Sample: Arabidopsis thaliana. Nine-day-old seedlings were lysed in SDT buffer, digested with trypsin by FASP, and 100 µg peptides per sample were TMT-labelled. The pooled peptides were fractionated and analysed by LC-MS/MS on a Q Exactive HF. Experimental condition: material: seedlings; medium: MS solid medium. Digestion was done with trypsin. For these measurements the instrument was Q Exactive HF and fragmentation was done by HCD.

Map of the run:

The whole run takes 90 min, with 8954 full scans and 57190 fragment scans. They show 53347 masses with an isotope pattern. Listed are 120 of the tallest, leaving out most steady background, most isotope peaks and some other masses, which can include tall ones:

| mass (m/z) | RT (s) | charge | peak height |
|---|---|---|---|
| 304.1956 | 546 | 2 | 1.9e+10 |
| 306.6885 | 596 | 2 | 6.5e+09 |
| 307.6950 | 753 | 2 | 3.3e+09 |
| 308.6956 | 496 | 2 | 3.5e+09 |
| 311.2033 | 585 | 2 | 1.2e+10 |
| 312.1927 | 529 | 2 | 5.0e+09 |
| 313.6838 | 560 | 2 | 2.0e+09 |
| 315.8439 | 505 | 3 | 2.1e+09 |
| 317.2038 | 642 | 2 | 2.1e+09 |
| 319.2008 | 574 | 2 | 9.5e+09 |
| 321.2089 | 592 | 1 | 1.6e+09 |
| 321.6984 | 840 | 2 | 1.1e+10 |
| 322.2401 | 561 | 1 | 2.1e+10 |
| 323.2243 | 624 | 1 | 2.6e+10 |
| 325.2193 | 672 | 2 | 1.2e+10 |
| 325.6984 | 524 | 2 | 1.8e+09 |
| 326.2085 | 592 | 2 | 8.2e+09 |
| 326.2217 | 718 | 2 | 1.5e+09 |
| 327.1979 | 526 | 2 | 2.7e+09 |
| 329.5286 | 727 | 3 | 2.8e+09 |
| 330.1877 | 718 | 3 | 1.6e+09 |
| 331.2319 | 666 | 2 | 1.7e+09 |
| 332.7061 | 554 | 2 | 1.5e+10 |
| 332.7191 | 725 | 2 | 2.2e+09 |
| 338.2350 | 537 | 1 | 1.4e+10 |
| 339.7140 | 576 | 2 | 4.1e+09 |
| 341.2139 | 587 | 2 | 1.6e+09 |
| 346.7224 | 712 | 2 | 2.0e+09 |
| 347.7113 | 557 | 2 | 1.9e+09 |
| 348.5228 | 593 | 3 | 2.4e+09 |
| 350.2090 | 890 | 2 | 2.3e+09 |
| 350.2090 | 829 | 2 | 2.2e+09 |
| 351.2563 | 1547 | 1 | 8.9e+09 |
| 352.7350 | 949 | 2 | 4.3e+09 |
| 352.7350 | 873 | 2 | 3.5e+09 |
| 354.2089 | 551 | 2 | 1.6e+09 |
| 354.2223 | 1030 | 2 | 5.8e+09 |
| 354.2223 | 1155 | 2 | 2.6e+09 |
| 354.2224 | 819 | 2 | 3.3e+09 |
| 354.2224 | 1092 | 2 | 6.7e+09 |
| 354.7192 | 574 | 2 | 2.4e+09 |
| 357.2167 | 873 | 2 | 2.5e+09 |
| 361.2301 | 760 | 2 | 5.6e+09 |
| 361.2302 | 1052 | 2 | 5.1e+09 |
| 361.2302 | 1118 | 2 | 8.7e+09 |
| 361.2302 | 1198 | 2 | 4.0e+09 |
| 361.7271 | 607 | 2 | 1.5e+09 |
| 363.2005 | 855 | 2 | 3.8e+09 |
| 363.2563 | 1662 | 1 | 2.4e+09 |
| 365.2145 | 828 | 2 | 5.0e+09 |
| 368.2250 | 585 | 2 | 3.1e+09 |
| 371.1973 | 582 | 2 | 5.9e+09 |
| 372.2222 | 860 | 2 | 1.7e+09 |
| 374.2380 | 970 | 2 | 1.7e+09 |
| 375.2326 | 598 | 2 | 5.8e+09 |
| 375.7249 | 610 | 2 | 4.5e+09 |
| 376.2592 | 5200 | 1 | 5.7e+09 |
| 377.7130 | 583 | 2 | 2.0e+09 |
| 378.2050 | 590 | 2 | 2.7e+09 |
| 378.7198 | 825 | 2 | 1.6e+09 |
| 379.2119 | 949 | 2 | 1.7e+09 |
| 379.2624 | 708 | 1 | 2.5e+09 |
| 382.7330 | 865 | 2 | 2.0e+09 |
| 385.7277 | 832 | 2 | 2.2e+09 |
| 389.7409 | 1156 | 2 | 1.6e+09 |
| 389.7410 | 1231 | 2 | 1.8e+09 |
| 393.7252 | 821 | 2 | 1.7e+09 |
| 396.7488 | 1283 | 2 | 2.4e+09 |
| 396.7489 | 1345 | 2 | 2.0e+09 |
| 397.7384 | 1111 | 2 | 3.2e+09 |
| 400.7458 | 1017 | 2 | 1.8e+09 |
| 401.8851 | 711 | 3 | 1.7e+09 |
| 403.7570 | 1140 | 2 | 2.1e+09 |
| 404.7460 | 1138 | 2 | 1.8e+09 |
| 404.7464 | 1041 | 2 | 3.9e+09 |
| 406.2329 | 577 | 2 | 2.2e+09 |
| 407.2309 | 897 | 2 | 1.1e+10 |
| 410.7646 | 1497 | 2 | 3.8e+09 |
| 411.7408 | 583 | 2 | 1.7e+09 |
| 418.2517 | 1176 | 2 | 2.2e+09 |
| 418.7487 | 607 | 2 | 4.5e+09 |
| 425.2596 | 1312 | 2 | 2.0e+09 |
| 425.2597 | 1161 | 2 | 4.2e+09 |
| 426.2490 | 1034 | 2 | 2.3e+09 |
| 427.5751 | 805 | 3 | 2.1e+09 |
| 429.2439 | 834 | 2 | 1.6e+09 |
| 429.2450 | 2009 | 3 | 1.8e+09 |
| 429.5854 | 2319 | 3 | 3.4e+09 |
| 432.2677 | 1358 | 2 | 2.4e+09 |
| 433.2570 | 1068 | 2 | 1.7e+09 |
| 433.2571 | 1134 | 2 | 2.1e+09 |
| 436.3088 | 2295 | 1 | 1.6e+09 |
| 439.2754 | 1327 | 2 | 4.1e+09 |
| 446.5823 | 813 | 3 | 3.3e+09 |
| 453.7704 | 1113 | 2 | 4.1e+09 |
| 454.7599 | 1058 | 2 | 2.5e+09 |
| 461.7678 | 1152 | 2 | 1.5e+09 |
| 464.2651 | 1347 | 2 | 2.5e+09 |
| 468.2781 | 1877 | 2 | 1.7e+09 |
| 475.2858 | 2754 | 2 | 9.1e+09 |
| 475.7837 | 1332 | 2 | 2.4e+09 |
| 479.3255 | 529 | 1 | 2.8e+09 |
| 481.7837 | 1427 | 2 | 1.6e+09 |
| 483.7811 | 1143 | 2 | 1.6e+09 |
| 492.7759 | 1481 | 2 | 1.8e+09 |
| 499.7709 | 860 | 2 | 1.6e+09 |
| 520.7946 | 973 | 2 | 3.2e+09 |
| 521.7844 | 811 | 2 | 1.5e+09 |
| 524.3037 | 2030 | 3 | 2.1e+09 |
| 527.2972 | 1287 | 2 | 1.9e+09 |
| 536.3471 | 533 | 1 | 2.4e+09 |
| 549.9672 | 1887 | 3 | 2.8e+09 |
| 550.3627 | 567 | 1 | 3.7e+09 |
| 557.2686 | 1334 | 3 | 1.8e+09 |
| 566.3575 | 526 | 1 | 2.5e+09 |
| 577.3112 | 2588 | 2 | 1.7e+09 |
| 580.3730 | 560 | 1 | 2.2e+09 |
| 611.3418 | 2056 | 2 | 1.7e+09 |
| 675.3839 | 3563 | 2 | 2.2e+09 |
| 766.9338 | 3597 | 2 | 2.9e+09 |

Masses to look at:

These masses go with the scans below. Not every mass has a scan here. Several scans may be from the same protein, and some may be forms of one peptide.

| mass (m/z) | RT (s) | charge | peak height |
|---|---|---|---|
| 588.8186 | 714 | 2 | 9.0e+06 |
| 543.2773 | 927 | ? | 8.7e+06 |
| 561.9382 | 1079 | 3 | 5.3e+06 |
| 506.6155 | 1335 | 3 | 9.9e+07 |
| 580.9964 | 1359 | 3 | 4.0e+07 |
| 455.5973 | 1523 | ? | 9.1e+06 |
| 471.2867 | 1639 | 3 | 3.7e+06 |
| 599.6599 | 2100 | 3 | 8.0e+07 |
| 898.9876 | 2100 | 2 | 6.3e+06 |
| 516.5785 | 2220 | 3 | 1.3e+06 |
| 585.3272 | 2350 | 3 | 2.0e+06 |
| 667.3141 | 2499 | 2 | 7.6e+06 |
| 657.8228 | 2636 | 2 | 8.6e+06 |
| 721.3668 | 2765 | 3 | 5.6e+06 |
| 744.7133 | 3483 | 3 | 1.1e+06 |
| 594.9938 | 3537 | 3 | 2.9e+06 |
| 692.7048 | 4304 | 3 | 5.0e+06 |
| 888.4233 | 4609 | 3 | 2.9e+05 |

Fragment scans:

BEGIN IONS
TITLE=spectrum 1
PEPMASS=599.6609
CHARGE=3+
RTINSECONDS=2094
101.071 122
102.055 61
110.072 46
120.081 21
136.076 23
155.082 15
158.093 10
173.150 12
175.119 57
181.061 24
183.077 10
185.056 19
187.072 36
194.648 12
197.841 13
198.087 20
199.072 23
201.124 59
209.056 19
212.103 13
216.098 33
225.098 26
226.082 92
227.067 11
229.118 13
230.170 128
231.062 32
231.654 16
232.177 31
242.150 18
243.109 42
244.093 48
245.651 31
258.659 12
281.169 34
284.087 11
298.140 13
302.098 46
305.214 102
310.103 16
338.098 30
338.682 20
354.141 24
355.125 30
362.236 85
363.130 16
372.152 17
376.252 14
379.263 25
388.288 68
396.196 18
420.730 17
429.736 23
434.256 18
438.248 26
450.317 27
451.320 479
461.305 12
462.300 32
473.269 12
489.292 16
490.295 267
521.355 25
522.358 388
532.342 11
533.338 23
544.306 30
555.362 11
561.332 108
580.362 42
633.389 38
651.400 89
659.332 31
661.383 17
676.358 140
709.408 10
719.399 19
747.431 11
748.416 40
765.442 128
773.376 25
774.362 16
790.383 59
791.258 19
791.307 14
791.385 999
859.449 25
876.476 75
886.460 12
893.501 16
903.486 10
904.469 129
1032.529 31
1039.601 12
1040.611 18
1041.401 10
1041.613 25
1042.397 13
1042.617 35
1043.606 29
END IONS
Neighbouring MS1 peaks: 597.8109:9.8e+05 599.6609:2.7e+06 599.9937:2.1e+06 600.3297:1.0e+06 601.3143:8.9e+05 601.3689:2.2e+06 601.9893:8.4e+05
Top candidate: (tmtpro)-GQADDIQNEAK(tmtpro), probability 99%
Peak identities: {"y1": 451.320, "y2": 522.358, "y3": 651.400, "y4": 765.442, "y5": 893.501, "b1": 362.236, "b2": 490.295, "b3": 561.332, "b4": 676.358, "b5": 791.385, "b6": 904.469, "b7": 1032.529, "y3-18": 633.389, "y4-18": 747.431, "y4-17": 748.416, "y5-17": 876.476, "y5-18^2+": 438.248, "b2-17": 473.269, "b3-17": 544.306, "b4-17": 659.332, "b5-18": 773.376, "b5-17": 774.362, "b6-18": 886.460, "a2": 462.300, "a3": 533.338, "int(AD)": 187.072, "int(DI-28)": 201.124, "int(NE-28)": 216.098, "int(NE-18)": 226.082, "int(DI)": 229.118, "int(DD)": 231.062, "int(IQ)": 242.150, "int(QN)": 243.109, "int(NE)": 244.093, "int(ADD)": 302.098, "int(QNE-18)": 354.141, "int(QNE)": 372.152, "imm Q": 101.071, "imm E": 102.055, "intact tag": 305.214}

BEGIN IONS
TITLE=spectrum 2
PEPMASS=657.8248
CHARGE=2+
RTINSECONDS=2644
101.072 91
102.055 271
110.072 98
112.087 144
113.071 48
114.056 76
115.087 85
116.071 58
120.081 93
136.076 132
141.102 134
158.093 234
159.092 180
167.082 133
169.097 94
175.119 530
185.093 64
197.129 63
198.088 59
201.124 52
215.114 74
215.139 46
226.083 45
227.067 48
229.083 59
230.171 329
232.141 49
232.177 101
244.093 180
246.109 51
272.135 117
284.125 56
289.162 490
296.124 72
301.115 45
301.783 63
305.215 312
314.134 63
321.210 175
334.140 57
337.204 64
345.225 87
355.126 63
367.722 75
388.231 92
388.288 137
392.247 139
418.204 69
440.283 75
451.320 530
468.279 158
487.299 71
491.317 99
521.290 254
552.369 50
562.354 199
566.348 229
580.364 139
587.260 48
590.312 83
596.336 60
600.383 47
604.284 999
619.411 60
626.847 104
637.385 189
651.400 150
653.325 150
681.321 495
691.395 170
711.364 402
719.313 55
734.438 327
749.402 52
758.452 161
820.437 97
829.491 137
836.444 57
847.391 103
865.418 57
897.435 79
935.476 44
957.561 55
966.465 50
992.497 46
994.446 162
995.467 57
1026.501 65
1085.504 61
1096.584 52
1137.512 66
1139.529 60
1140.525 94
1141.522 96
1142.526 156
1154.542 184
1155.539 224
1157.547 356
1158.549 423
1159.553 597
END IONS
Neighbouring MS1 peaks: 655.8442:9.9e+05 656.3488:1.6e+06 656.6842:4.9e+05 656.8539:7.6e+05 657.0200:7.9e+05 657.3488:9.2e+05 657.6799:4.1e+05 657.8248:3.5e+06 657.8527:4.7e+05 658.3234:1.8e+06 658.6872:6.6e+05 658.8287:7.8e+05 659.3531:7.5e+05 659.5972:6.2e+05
Top candidate: (tmtpro)-YQDWEGGR, probability 99%
Peak identities: {"y1": 175.119, "y2": 232.141, "y3": 289.162, "y4": 418.204, "y5": 604.284, "y6": 719.313, "b1": 468.279, "b2": 596.336, "b3": 711.364, "b4": 897.435, "b7": 1140.525, "y1-17": 158.093, "y2-17": 215.114, "y3-17": 272.135, "y5-17": 587.260, "a1": 440.283, "int(EGG-18)": 226.083, "int(EGG)": 244.093, "imm Q": 101.072, "imm E": 102.055, "imm R-17": 112.087, "imm Y": 136.076, "imm W": 159.092, "intact tag": 305.215, "b7 M+1": 1141.522}

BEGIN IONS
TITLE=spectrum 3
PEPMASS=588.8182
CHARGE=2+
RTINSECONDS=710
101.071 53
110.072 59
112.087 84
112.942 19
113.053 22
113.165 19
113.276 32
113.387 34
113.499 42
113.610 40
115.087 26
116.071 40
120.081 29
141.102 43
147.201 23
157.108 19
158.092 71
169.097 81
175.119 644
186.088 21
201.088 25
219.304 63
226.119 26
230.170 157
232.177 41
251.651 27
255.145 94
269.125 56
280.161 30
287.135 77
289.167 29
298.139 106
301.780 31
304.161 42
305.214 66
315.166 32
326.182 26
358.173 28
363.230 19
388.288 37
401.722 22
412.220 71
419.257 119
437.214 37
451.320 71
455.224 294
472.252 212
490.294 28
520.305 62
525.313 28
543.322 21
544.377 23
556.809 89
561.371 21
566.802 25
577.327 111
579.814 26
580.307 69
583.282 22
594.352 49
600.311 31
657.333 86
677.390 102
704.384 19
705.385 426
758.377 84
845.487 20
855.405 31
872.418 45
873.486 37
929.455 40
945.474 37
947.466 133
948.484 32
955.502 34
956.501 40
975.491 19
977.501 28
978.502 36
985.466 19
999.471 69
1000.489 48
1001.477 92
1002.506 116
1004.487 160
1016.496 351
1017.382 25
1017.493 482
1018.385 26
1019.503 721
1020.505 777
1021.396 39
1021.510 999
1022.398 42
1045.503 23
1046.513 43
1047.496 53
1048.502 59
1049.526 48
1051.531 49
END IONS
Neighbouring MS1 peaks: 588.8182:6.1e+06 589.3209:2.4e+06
Top candidate: (tmtpro)-NTGQPAER, probability 99%
Peak identities: {"y1": 175.119, "y2": 304.161, "y4": 472.252, "y5": 600.311, "y6": 657.333, "y7": 758.377, "b1": 419.257, "b2": 520.305, "b3": 577.327, "b4": 705.385, "y1-18": 157.108, "y1-17": 158.092, "y2-17": 287.135, "y3-17": 358.173, "y4-17": 455.224, "y5-17": 583.282, "a4": 677.390, "parent-18^2+": 579.814, "parent-17^2+": 580.307, "int(PAE)": 298.139, "imm Q": 101.071, "imm R-17": 112.087, "intact tag": 305.214}

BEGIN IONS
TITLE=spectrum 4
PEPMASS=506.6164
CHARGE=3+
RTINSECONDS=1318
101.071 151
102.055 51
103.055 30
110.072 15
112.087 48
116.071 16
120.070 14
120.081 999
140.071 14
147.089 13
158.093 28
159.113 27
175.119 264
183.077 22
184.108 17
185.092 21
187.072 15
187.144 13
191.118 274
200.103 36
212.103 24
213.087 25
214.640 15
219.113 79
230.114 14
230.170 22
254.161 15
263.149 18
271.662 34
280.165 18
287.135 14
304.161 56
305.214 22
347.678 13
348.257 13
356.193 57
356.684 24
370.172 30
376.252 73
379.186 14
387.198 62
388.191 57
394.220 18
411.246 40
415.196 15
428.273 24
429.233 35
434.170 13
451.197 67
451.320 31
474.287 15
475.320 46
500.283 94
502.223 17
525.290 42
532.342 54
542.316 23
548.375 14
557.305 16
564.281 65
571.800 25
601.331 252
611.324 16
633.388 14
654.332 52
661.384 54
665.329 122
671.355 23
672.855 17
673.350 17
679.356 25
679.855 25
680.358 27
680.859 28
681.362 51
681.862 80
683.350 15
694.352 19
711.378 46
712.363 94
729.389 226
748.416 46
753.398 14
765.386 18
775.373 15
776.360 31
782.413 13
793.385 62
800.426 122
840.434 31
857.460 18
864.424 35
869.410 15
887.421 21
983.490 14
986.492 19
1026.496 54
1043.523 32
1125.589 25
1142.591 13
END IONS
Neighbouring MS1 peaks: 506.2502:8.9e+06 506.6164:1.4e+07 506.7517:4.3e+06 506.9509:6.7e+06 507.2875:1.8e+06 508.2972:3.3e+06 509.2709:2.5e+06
Top candidate: (tmtpro)-AVGESVENPRR, probability 99%
Peak identities: {"y1": 175.119, "y3": 428.273, "y3^2+": 214.640, "y4": 542.316, "y4^2+": 271.662, "y5": 671.355, "y7": 857.460, "y7^2+": 429.233, "y9": 1043.523, "y10": 1142.591, "y10^2+": 571.800, "b1": 376.252, "b2": 475.320, "b3": 532.342, "b4": 661.384, "b5": 748.416, "y1-17": 158.093, "y3-17": 411.246, "y4-17": 525.290, "y4-17^2+": 263.149, "y5-17": 654.332, "y6-17": 753.398, "y7-17": 840.434, "y9-17": 1026.496, "a1": 348.257, "a4": 633.388, "imm E": 102.055, "imm R-17": 112.087, "intact tag": 305.214}

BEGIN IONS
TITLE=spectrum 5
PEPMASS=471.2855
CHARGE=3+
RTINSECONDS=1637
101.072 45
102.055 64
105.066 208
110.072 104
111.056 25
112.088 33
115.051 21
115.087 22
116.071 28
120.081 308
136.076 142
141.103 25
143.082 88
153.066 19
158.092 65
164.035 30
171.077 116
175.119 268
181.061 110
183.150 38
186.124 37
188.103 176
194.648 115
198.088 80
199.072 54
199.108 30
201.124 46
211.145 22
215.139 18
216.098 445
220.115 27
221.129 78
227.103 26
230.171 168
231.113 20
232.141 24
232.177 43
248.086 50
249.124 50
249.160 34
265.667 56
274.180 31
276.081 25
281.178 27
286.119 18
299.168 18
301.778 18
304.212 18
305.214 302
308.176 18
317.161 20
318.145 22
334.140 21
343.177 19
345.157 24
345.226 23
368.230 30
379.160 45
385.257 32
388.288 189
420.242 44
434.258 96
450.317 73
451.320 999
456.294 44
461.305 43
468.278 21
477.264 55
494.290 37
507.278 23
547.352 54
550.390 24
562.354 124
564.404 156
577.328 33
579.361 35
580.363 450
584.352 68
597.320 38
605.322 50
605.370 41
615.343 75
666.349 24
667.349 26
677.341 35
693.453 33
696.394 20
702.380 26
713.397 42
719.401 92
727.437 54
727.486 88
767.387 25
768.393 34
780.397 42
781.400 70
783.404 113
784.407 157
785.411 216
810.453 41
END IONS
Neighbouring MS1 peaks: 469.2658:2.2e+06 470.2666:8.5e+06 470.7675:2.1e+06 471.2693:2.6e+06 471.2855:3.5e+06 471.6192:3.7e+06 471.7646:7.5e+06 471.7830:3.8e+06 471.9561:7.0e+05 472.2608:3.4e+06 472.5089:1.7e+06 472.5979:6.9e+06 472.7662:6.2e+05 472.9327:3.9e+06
Top candidate: NK(tmtpro)GDIEK(tmtpro), probability 85%
Peak identities: {"y1": 451.320, "y2": 580.363, "y3": 693.453, "b2": 547.352, "b2^2+": 274.180, "b4": 719.401, "y2-18": 562.354, "b2-17^2+": 265.667, "b4-17": 702.380, "imm E": 102.055, "intact tag": 305.214}

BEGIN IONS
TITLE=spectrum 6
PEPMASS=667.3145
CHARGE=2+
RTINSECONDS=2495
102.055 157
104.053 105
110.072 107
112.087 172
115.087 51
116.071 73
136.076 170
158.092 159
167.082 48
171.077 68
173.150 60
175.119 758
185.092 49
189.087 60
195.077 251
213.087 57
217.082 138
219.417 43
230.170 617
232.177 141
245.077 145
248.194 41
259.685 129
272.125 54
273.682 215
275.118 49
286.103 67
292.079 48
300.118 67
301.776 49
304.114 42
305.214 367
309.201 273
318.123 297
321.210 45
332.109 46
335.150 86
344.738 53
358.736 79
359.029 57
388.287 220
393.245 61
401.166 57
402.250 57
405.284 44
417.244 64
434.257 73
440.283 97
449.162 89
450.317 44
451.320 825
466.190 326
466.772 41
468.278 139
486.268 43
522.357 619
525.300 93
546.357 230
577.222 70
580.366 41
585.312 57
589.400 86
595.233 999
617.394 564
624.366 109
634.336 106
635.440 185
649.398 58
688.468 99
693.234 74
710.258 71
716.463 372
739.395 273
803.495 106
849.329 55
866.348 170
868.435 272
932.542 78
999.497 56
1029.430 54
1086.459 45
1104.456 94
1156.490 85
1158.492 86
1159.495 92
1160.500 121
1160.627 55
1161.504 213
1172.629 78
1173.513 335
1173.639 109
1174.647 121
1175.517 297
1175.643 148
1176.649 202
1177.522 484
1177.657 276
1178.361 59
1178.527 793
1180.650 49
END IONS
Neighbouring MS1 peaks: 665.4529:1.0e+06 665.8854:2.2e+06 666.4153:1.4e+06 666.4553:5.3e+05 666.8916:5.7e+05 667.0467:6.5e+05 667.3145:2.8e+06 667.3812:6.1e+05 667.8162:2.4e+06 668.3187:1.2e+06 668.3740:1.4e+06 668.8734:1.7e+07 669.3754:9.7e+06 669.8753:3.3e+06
Top candidate: (tmtpro)-YGVDEMC(cam)R, probability 99%
Peak identities: {"y1": 175.119, "y2": 335.150, "y3": 466.190, "y4": 595.233, "y5": 710.258, "y7": 866.348, "b1": 468.278, "b2": 525.300, "b3": 624.366, "b4": 739.395, "b5": 868.435, "y1-17": 158.092, "y2-17": 318.123, "y3-17": 449.162, "y4-18": 577.222, "y5-17": 693.234, "y7-17": 849.329, "a1": 440.283, "int(GVD)": 272.125, "int(GVDE)": 401.166, "imm E": 102.055, "imm M": 104.053, "imm R-17": 112.087, "imm Y": 136.076, "intact tag": 305.214}

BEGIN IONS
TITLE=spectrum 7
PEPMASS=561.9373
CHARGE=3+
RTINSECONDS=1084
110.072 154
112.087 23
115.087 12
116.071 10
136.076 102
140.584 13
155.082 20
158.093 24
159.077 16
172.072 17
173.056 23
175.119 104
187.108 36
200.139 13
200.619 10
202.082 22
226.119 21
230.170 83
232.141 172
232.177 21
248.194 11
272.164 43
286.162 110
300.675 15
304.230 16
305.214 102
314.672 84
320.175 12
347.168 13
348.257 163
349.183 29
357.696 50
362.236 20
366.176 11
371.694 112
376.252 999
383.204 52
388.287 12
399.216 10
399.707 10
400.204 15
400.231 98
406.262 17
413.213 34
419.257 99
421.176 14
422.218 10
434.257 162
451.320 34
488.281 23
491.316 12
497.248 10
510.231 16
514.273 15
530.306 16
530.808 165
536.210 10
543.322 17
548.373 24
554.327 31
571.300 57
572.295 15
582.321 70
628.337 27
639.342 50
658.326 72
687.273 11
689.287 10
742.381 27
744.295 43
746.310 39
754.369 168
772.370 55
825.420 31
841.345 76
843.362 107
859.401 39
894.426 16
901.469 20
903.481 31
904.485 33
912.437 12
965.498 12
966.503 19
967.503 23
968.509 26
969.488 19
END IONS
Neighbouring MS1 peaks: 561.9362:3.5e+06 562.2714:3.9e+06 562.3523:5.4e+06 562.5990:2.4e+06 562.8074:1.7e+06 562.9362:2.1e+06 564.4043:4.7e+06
Top candidate: (tmtpro)-GGYGDASNSGNPQR, probability 99%
Peak identities: {"y1": 175.119, "y3": 400.231, "y3^2+": 200.619, "y4": 514.273, "y5": 571.300, "y6": 658.326, "y7": 772.370, "y8": 859.401, "b1": 362.236, "b2": 419.257, "b3": 582.321, "b4": 639.342, "b5": 754.369, "b7": 912.437, "y1-17": 158.093, "y3-17": 383.204, "y4-17": 497.248, "b7-18": 894.426, "a3": 554.327, "imm R-17": 112.087, "imm Y": 136.076, "intact tag": 305.214}

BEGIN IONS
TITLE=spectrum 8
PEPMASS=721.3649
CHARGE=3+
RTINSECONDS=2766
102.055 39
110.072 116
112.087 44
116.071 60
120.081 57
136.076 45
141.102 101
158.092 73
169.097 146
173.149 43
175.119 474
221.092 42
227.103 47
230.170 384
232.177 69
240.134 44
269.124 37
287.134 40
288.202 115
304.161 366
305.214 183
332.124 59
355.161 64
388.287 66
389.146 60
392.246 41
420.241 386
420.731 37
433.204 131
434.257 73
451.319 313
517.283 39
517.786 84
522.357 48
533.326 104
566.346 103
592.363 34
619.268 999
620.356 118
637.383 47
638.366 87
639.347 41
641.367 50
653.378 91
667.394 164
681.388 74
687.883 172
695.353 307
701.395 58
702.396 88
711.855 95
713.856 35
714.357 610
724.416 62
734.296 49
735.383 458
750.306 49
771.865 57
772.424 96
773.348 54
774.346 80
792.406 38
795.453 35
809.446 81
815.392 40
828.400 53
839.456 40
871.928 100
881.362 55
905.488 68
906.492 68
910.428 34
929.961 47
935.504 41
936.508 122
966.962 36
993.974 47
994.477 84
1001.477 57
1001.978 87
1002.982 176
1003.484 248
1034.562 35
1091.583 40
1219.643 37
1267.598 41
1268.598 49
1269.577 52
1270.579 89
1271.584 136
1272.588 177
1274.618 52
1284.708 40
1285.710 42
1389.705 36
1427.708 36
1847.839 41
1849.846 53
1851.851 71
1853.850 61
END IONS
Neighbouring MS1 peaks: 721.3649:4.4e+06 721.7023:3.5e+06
Top candidate: (tmtpro)-DLSN(deam)GGK(tmtpro)FDGEEER, probability 99%
Peak identities: {"y1": 175.119, "y2": 304.161, "y3": 433.204, "y5": 619.268, "y6": 734.296, "y7": 881.362, "y10": 1427.708, "y10^2+": 714.357, "y11^2+": 771.865, "y12^2+": 815.392, "y13^2+": 871.928, "b1": 420.241, "b2": 533.326, "b3": 620.356, "b4": 735.383, "b5": 792.406, "b7^2+": 641.367, "b12^2+": 929.961, "y1-17": 158.092, "y2-17": 287.134, "a1": 392.246, "a3": 592.363, "imm E": 102.055, "imm R-17": 112.087, "imm F": 120.081, "intact tag": 305.214}

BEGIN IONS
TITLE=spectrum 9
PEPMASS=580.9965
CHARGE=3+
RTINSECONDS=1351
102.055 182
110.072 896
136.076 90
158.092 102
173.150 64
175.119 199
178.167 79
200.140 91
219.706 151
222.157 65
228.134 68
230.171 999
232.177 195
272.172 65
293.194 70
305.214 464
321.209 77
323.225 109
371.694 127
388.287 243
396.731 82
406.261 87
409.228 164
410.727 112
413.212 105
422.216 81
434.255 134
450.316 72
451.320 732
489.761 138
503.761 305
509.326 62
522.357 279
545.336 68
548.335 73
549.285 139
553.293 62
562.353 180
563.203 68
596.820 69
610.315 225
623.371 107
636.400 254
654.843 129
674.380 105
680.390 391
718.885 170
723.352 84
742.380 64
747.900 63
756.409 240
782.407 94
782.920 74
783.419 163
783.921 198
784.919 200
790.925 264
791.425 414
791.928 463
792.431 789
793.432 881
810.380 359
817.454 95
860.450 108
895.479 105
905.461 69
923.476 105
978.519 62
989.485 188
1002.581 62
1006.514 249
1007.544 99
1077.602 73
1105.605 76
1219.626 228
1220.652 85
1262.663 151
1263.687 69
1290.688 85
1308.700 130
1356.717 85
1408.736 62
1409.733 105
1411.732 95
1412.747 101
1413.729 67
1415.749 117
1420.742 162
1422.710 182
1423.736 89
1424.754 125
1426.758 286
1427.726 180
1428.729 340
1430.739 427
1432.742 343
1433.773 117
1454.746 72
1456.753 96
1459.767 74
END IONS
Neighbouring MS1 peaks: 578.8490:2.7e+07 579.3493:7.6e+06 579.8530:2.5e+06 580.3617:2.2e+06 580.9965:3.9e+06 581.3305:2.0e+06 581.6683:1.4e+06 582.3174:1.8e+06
Top candidate: (tmtpro)-TREEGEVNAK(tmtpro), probability 99%
Peak identities: {"y1": 451.320, "y2": 522.357, "y3": 636.400, "b1": 406.261, "b4^2+": 410.727, "b6": 1006.514, "b6^2+": 503.761, "b7^2+": 553.293, "b8": 1219.626, "b8^2+": 610.315, "b2-17": 545.336, "b3-17": 674.380, "b5-17": 860.450, "b6-17": 989.485, "a6": 978.519, "imm E": 102.055, "intact tag": 305.214}

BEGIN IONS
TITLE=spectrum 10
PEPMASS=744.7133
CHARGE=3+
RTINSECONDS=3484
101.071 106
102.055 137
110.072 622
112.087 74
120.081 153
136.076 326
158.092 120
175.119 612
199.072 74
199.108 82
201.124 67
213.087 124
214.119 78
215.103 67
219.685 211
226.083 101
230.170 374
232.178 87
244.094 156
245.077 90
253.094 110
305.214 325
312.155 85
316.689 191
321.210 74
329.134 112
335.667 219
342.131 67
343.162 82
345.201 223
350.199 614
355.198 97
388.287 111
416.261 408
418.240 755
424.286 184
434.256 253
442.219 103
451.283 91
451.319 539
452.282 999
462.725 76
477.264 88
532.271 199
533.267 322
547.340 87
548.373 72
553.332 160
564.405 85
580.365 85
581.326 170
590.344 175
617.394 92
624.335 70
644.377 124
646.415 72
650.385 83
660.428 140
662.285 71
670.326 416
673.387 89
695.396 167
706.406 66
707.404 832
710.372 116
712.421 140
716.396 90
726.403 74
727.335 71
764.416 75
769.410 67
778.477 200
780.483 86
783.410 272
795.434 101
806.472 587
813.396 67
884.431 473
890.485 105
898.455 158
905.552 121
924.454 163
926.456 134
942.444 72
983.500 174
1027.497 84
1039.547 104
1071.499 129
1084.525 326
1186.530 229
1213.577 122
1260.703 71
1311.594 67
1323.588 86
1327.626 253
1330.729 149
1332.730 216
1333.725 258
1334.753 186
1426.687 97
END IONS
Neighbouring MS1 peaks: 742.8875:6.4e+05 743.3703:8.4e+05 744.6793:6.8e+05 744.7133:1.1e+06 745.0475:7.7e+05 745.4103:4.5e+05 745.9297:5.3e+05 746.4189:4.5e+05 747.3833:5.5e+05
Top candidate: (tmtpro)-FPTGVVNEGEDIHDGSVR, probability 99%
Peak identities: {"y1": 175.119, "y4": 418.240, "y5": 533.267, "y6": 670.326, "y6^2+": 335.667, "y7": 783.410, "b1": 452.282, "b3": 650.385, "b4": 707.404, "b5": 806.472, "y1-17": 158.092, "a1": 424.286, "a5": 778.477, "int(VNE)": 343.162, "int(PTGV)": 355.198, "imm E": 102.055, "imm H": 110.072, "imm R-17": 112.087, "imm F": 120.081, "intact tag": 305.214}

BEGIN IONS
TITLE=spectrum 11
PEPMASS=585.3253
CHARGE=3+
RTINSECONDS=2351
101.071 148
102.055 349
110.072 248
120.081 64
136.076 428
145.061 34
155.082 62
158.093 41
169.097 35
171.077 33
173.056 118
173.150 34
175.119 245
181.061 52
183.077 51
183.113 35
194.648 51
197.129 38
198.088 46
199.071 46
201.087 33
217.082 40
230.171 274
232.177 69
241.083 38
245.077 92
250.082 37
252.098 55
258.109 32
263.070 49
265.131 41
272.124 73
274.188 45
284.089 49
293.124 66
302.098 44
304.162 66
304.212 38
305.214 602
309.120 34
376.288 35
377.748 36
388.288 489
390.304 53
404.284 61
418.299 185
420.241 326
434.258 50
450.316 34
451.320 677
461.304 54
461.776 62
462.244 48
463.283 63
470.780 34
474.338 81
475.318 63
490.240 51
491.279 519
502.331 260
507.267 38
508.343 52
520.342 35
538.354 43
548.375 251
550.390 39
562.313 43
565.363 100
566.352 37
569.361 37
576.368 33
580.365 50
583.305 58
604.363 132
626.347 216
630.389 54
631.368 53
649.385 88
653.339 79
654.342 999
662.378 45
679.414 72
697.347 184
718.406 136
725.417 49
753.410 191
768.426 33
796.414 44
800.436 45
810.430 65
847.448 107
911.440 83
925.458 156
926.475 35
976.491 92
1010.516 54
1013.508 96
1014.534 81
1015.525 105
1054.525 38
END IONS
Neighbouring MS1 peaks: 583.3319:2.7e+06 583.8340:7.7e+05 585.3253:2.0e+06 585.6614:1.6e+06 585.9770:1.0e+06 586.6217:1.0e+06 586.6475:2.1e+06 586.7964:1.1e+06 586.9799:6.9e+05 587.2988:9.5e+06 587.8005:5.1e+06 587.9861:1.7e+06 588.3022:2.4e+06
Top candidate: (tmtpro)-IGENEEVNNK(tmtpro), probability 99%
Peak identities: {"y1": 451.320, "y2": 565.363, "b1": 418.299, "b2": 475.318, "b3": 604.363, "b4": 718.406, "b5": 847.448, "b6": 976.491, "y3-17": 662.378, "a1": 390.304, "a3": 576.368, "imm E": 102.055, "intact tag": 305.214}

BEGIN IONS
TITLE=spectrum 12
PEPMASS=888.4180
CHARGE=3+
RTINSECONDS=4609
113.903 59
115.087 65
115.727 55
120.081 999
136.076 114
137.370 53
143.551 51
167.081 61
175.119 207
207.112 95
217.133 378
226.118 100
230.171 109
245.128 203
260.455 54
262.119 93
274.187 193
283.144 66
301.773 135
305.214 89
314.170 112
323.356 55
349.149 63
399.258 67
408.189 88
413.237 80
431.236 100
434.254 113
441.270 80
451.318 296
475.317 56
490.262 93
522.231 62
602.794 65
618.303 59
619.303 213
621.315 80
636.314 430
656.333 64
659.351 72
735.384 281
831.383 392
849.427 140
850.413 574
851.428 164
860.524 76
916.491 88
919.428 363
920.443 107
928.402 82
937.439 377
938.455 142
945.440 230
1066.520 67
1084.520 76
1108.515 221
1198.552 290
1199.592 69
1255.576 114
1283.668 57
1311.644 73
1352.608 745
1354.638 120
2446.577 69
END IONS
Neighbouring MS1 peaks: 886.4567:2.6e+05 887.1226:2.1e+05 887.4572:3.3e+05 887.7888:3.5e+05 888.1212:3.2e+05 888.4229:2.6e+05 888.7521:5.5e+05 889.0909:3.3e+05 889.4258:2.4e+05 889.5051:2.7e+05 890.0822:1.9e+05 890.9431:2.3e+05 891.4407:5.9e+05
Top candidate: (tmtpro)-ESDVDSFNLPFYNPDESEVR, probability 99%
Peak identities: {"y1": 175.119, "y2": 274.187, "y4": 490.262, "y5": 619.303, "y7": 831.383, "y11": 1352.608, "b1": 434.254, "b3": 636.314, "b4": 735.384, "b5": 850.413, "b6": 937.439, "b7": 1084.520, "b8": 1198.552, "b9": 1311.644, "y8-17": 928.402, "b3-18": 618.303, "b6-18": 919.428, "int(PF-28)": 217.133, "int(PF)": 245.128, "int(FN)": 262.119, "int(SFN)": 349.149, "int(PFY)": 408.189, "int(PFYN)": 522.231, "imm F": 120.081, "imm Y": 136.076, "intact tag": 305.214}

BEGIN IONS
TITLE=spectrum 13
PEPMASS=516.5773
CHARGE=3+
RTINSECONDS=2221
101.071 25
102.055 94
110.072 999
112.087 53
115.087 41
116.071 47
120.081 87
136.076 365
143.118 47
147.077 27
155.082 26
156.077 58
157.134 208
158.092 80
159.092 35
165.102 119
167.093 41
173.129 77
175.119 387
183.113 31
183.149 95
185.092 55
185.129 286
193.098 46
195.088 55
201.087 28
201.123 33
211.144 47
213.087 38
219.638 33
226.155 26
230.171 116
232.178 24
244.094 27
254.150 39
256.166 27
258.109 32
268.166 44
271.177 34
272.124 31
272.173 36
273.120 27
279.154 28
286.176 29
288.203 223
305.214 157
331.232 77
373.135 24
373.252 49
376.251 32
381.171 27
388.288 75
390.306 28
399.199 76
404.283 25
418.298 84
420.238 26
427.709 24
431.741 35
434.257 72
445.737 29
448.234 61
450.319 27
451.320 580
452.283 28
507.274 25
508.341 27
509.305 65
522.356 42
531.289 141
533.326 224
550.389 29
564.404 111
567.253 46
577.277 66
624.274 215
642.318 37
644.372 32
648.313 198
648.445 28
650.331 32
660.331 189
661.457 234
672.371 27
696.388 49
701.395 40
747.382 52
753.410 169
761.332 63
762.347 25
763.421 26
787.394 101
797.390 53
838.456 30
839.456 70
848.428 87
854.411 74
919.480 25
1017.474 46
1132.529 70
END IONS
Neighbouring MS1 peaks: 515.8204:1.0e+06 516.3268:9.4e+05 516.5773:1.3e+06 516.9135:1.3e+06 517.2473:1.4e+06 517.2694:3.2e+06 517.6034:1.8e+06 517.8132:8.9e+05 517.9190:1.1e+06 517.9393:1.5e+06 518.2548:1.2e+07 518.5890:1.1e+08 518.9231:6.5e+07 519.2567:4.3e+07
Top candidate: (tmtpro)-FGYDHGGGYDR, probability 99%
Peak identities: {"y1": 175.119, "y5": 567.253, "y6": 624.274, "y7": 761.332, "y7^2+": 381.171, "b1": 452.283, "b2": 509.305, "b3": 672.371, "b4": 787.394, "y1-17": 158.092, "y2-17": 273.120, "a3": 644.372, "imm H": 110.072, "imm R-17": 112.087, "imm F": 120.081, "imm Y": 136.076, "intact tag": 305.214}

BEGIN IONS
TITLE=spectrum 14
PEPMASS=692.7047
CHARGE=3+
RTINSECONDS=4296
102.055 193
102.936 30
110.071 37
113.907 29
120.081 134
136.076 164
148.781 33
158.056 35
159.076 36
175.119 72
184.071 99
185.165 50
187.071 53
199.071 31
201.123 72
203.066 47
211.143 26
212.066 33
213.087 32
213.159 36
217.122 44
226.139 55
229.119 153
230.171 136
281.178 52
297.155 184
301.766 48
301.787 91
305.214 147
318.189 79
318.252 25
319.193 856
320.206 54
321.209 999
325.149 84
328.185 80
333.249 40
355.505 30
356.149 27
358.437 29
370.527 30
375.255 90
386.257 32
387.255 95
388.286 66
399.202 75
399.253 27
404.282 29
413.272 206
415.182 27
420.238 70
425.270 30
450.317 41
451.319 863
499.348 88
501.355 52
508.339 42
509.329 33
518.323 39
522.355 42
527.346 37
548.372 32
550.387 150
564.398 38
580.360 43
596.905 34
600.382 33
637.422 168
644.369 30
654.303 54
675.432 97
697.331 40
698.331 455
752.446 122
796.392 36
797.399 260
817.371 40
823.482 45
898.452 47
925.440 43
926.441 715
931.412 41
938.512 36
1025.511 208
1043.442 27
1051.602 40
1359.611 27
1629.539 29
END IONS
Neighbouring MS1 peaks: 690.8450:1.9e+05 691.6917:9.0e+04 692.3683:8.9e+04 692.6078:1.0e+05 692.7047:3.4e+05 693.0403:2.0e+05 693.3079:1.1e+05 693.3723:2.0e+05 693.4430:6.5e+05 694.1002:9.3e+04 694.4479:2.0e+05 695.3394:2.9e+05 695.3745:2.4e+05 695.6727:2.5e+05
Top candidate: (tmtpro)-DYDVEVLDADSVK(tmtpro), probability 99%
Peak identities: {"y1": 451.319, "y2": 550.387, "y3": 637.422, "y4": 752.446, "y5": 823.482, "y6": 938.512, "y7": 1051.602, "b1": 420.238, "b3": 698.331, "b4": 797.399, "b5": 926.441, "b6": 1025.511, "a5": 898.452, "int(VEV)": 328.185, "int(LDAD)": 415.182, "imm E": 102.055, "imm Y": 136.076, "intact tag": 305.214}

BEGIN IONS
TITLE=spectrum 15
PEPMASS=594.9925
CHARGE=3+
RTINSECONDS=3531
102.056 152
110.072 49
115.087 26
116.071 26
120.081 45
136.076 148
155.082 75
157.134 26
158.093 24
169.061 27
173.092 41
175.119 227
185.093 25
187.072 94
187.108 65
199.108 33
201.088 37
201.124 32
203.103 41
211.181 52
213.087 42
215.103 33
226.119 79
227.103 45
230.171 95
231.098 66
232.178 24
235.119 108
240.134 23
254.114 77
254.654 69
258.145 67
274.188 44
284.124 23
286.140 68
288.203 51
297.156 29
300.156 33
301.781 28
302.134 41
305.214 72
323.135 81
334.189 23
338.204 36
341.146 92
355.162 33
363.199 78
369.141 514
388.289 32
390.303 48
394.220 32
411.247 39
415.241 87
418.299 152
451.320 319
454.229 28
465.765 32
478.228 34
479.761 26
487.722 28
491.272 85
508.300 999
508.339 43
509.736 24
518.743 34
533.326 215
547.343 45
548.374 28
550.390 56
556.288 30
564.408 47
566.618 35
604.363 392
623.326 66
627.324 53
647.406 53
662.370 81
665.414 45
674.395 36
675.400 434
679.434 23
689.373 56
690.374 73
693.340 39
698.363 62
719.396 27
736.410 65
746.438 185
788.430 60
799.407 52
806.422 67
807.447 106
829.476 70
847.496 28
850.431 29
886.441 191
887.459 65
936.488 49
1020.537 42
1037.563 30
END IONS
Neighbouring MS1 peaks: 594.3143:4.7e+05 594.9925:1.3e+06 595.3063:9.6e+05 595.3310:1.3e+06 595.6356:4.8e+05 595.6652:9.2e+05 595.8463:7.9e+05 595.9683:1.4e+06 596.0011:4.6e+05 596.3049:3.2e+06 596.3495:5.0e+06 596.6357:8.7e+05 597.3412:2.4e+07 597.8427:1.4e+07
Top candidate: (tmtpro)-IDAAATEALDPHVR, probability 99%
Peak identities: {"y1": 175.119, "y2": 274.188, "y3": 411.247, "y4": 508.300, "y4^2+": 254.654, "y5": 623.326, "y6": 736.410, "y7": 807.447, "y8": 936.488, "b1": 418.299, "b2": 533.326, "b3": 604.363, "b4": 675.400, "b5": 746.438, "y1-17": 158.093, "y3-17": 394.220, "y4-17": 491.272, "b6-18": 829.476, "a1": 390.303, "a4": 647.406, "int(AT-18)": 155.082, "int(AT)": 173.092, "int(DP-28)": 185.093, "int(DA)": 187.072, "int(EA)": 201.088, "int(TE-28)": 203.103, "int(DP)": 213.087, "int(TE)": 231.098, "int(PH)": 235.119, "int(ATE-18)": 284.124, "int(ALD)": 300.156, "int(ATE)": 302.134, "int(PHV)": 334.189, "imm E": 102.056, "imm H": 110.072, "intact tag": 305.214}

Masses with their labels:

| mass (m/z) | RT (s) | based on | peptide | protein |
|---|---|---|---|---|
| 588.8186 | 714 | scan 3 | (tmtpro)-NTGQPAER | CLPR2 |
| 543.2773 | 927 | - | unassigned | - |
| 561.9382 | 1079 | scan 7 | (tmtpro)-GGYGDASNSGNPQR | SE |
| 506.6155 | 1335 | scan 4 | (tmtpro)-AVGESVENPRR | UGE1 |
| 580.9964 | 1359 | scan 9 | (tmtpro)-TREEGEVNAK(tmtpro) | At1g17220 |
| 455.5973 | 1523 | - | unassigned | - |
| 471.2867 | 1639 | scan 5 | NK(tmtpro)GDIEK(tmtpro) | UGE1 (or a close relative) |
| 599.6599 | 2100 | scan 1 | (tmtpro)-GQADDIQNEAK(tmtpro) | CLPR2 |
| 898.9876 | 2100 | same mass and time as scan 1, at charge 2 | (tmtpro)-GQADDIQNEAK(tmtpro) | CLPR2 |
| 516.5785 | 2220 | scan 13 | (tmtpro)-FGYDHGGGYDR | SE |
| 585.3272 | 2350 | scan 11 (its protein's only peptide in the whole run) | (tmtpro)-IGENEEVNNK(tmtpro) | Spc97 / Spc98 family of spindle pole body (SBP) component (A0A1I9LLJ3) (rests on one peptide) |
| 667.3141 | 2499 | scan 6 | (tmtpro)-YGVDEMC(cam)R | UGE1 (or a close relative) |
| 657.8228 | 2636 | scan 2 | (tmtpro)-YQDWEGGR | SE |
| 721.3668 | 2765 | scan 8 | (tmtpro)-DLSN(deam)GGK(tmtpro)FDGEEER | At1g17220 |
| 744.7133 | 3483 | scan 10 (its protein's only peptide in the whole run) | (tmtpro)-FPTGVVNEGEDIHDGSVR | NUDT2 (rests on one peptide) |
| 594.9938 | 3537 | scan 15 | (tmtpro)-IDAAATEALDPHVR | SE |
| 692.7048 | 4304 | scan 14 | (tmtpro)-DYDVEVLDADSVK(tmtpro) | At1g17220 |
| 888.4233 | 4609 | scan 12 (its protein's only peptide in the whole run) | (tmtpro)-ESDVDSFNLPFYNPDESEVR | hypothetical protein (A0A7G2FGQ0) (rests on one peptide) |

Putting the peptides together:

- Scans 1 and 3: 2 peptides of ATP-dependent Clp protease proteolytic subunit-related protein 2, chloroplastic (CLPR2, Q9XJ36). These scans cover residues 201-211 and 227-234 of its 279 residues.
- Scans 2, 7, 13 and 15: 4 peptides of Serrate RNA effector molecule (SE, Q9ZVD0). These scans cover residues 140-150, 171-192 and 474-487 of its 720 residues.
- Scans 4, 5 and 6: 3 peptides of Bifunctional UDP-glucose 4-epimerase and UDP-xylose 4-epimerase 1 (UGE1, Q42605). These scans cover residues 71-77, 95-105 and 327-334 of its 351 residues. 2 of the peptides could also come from a close relative.
- Scans 8, 9 and 14: 3 peptides of Translation initiation factor IF-2, chloroplastic (At1g17220, Q9SHI1). These scans cover residues 131-144, 240-249 and 466-478 of its 1026 residues.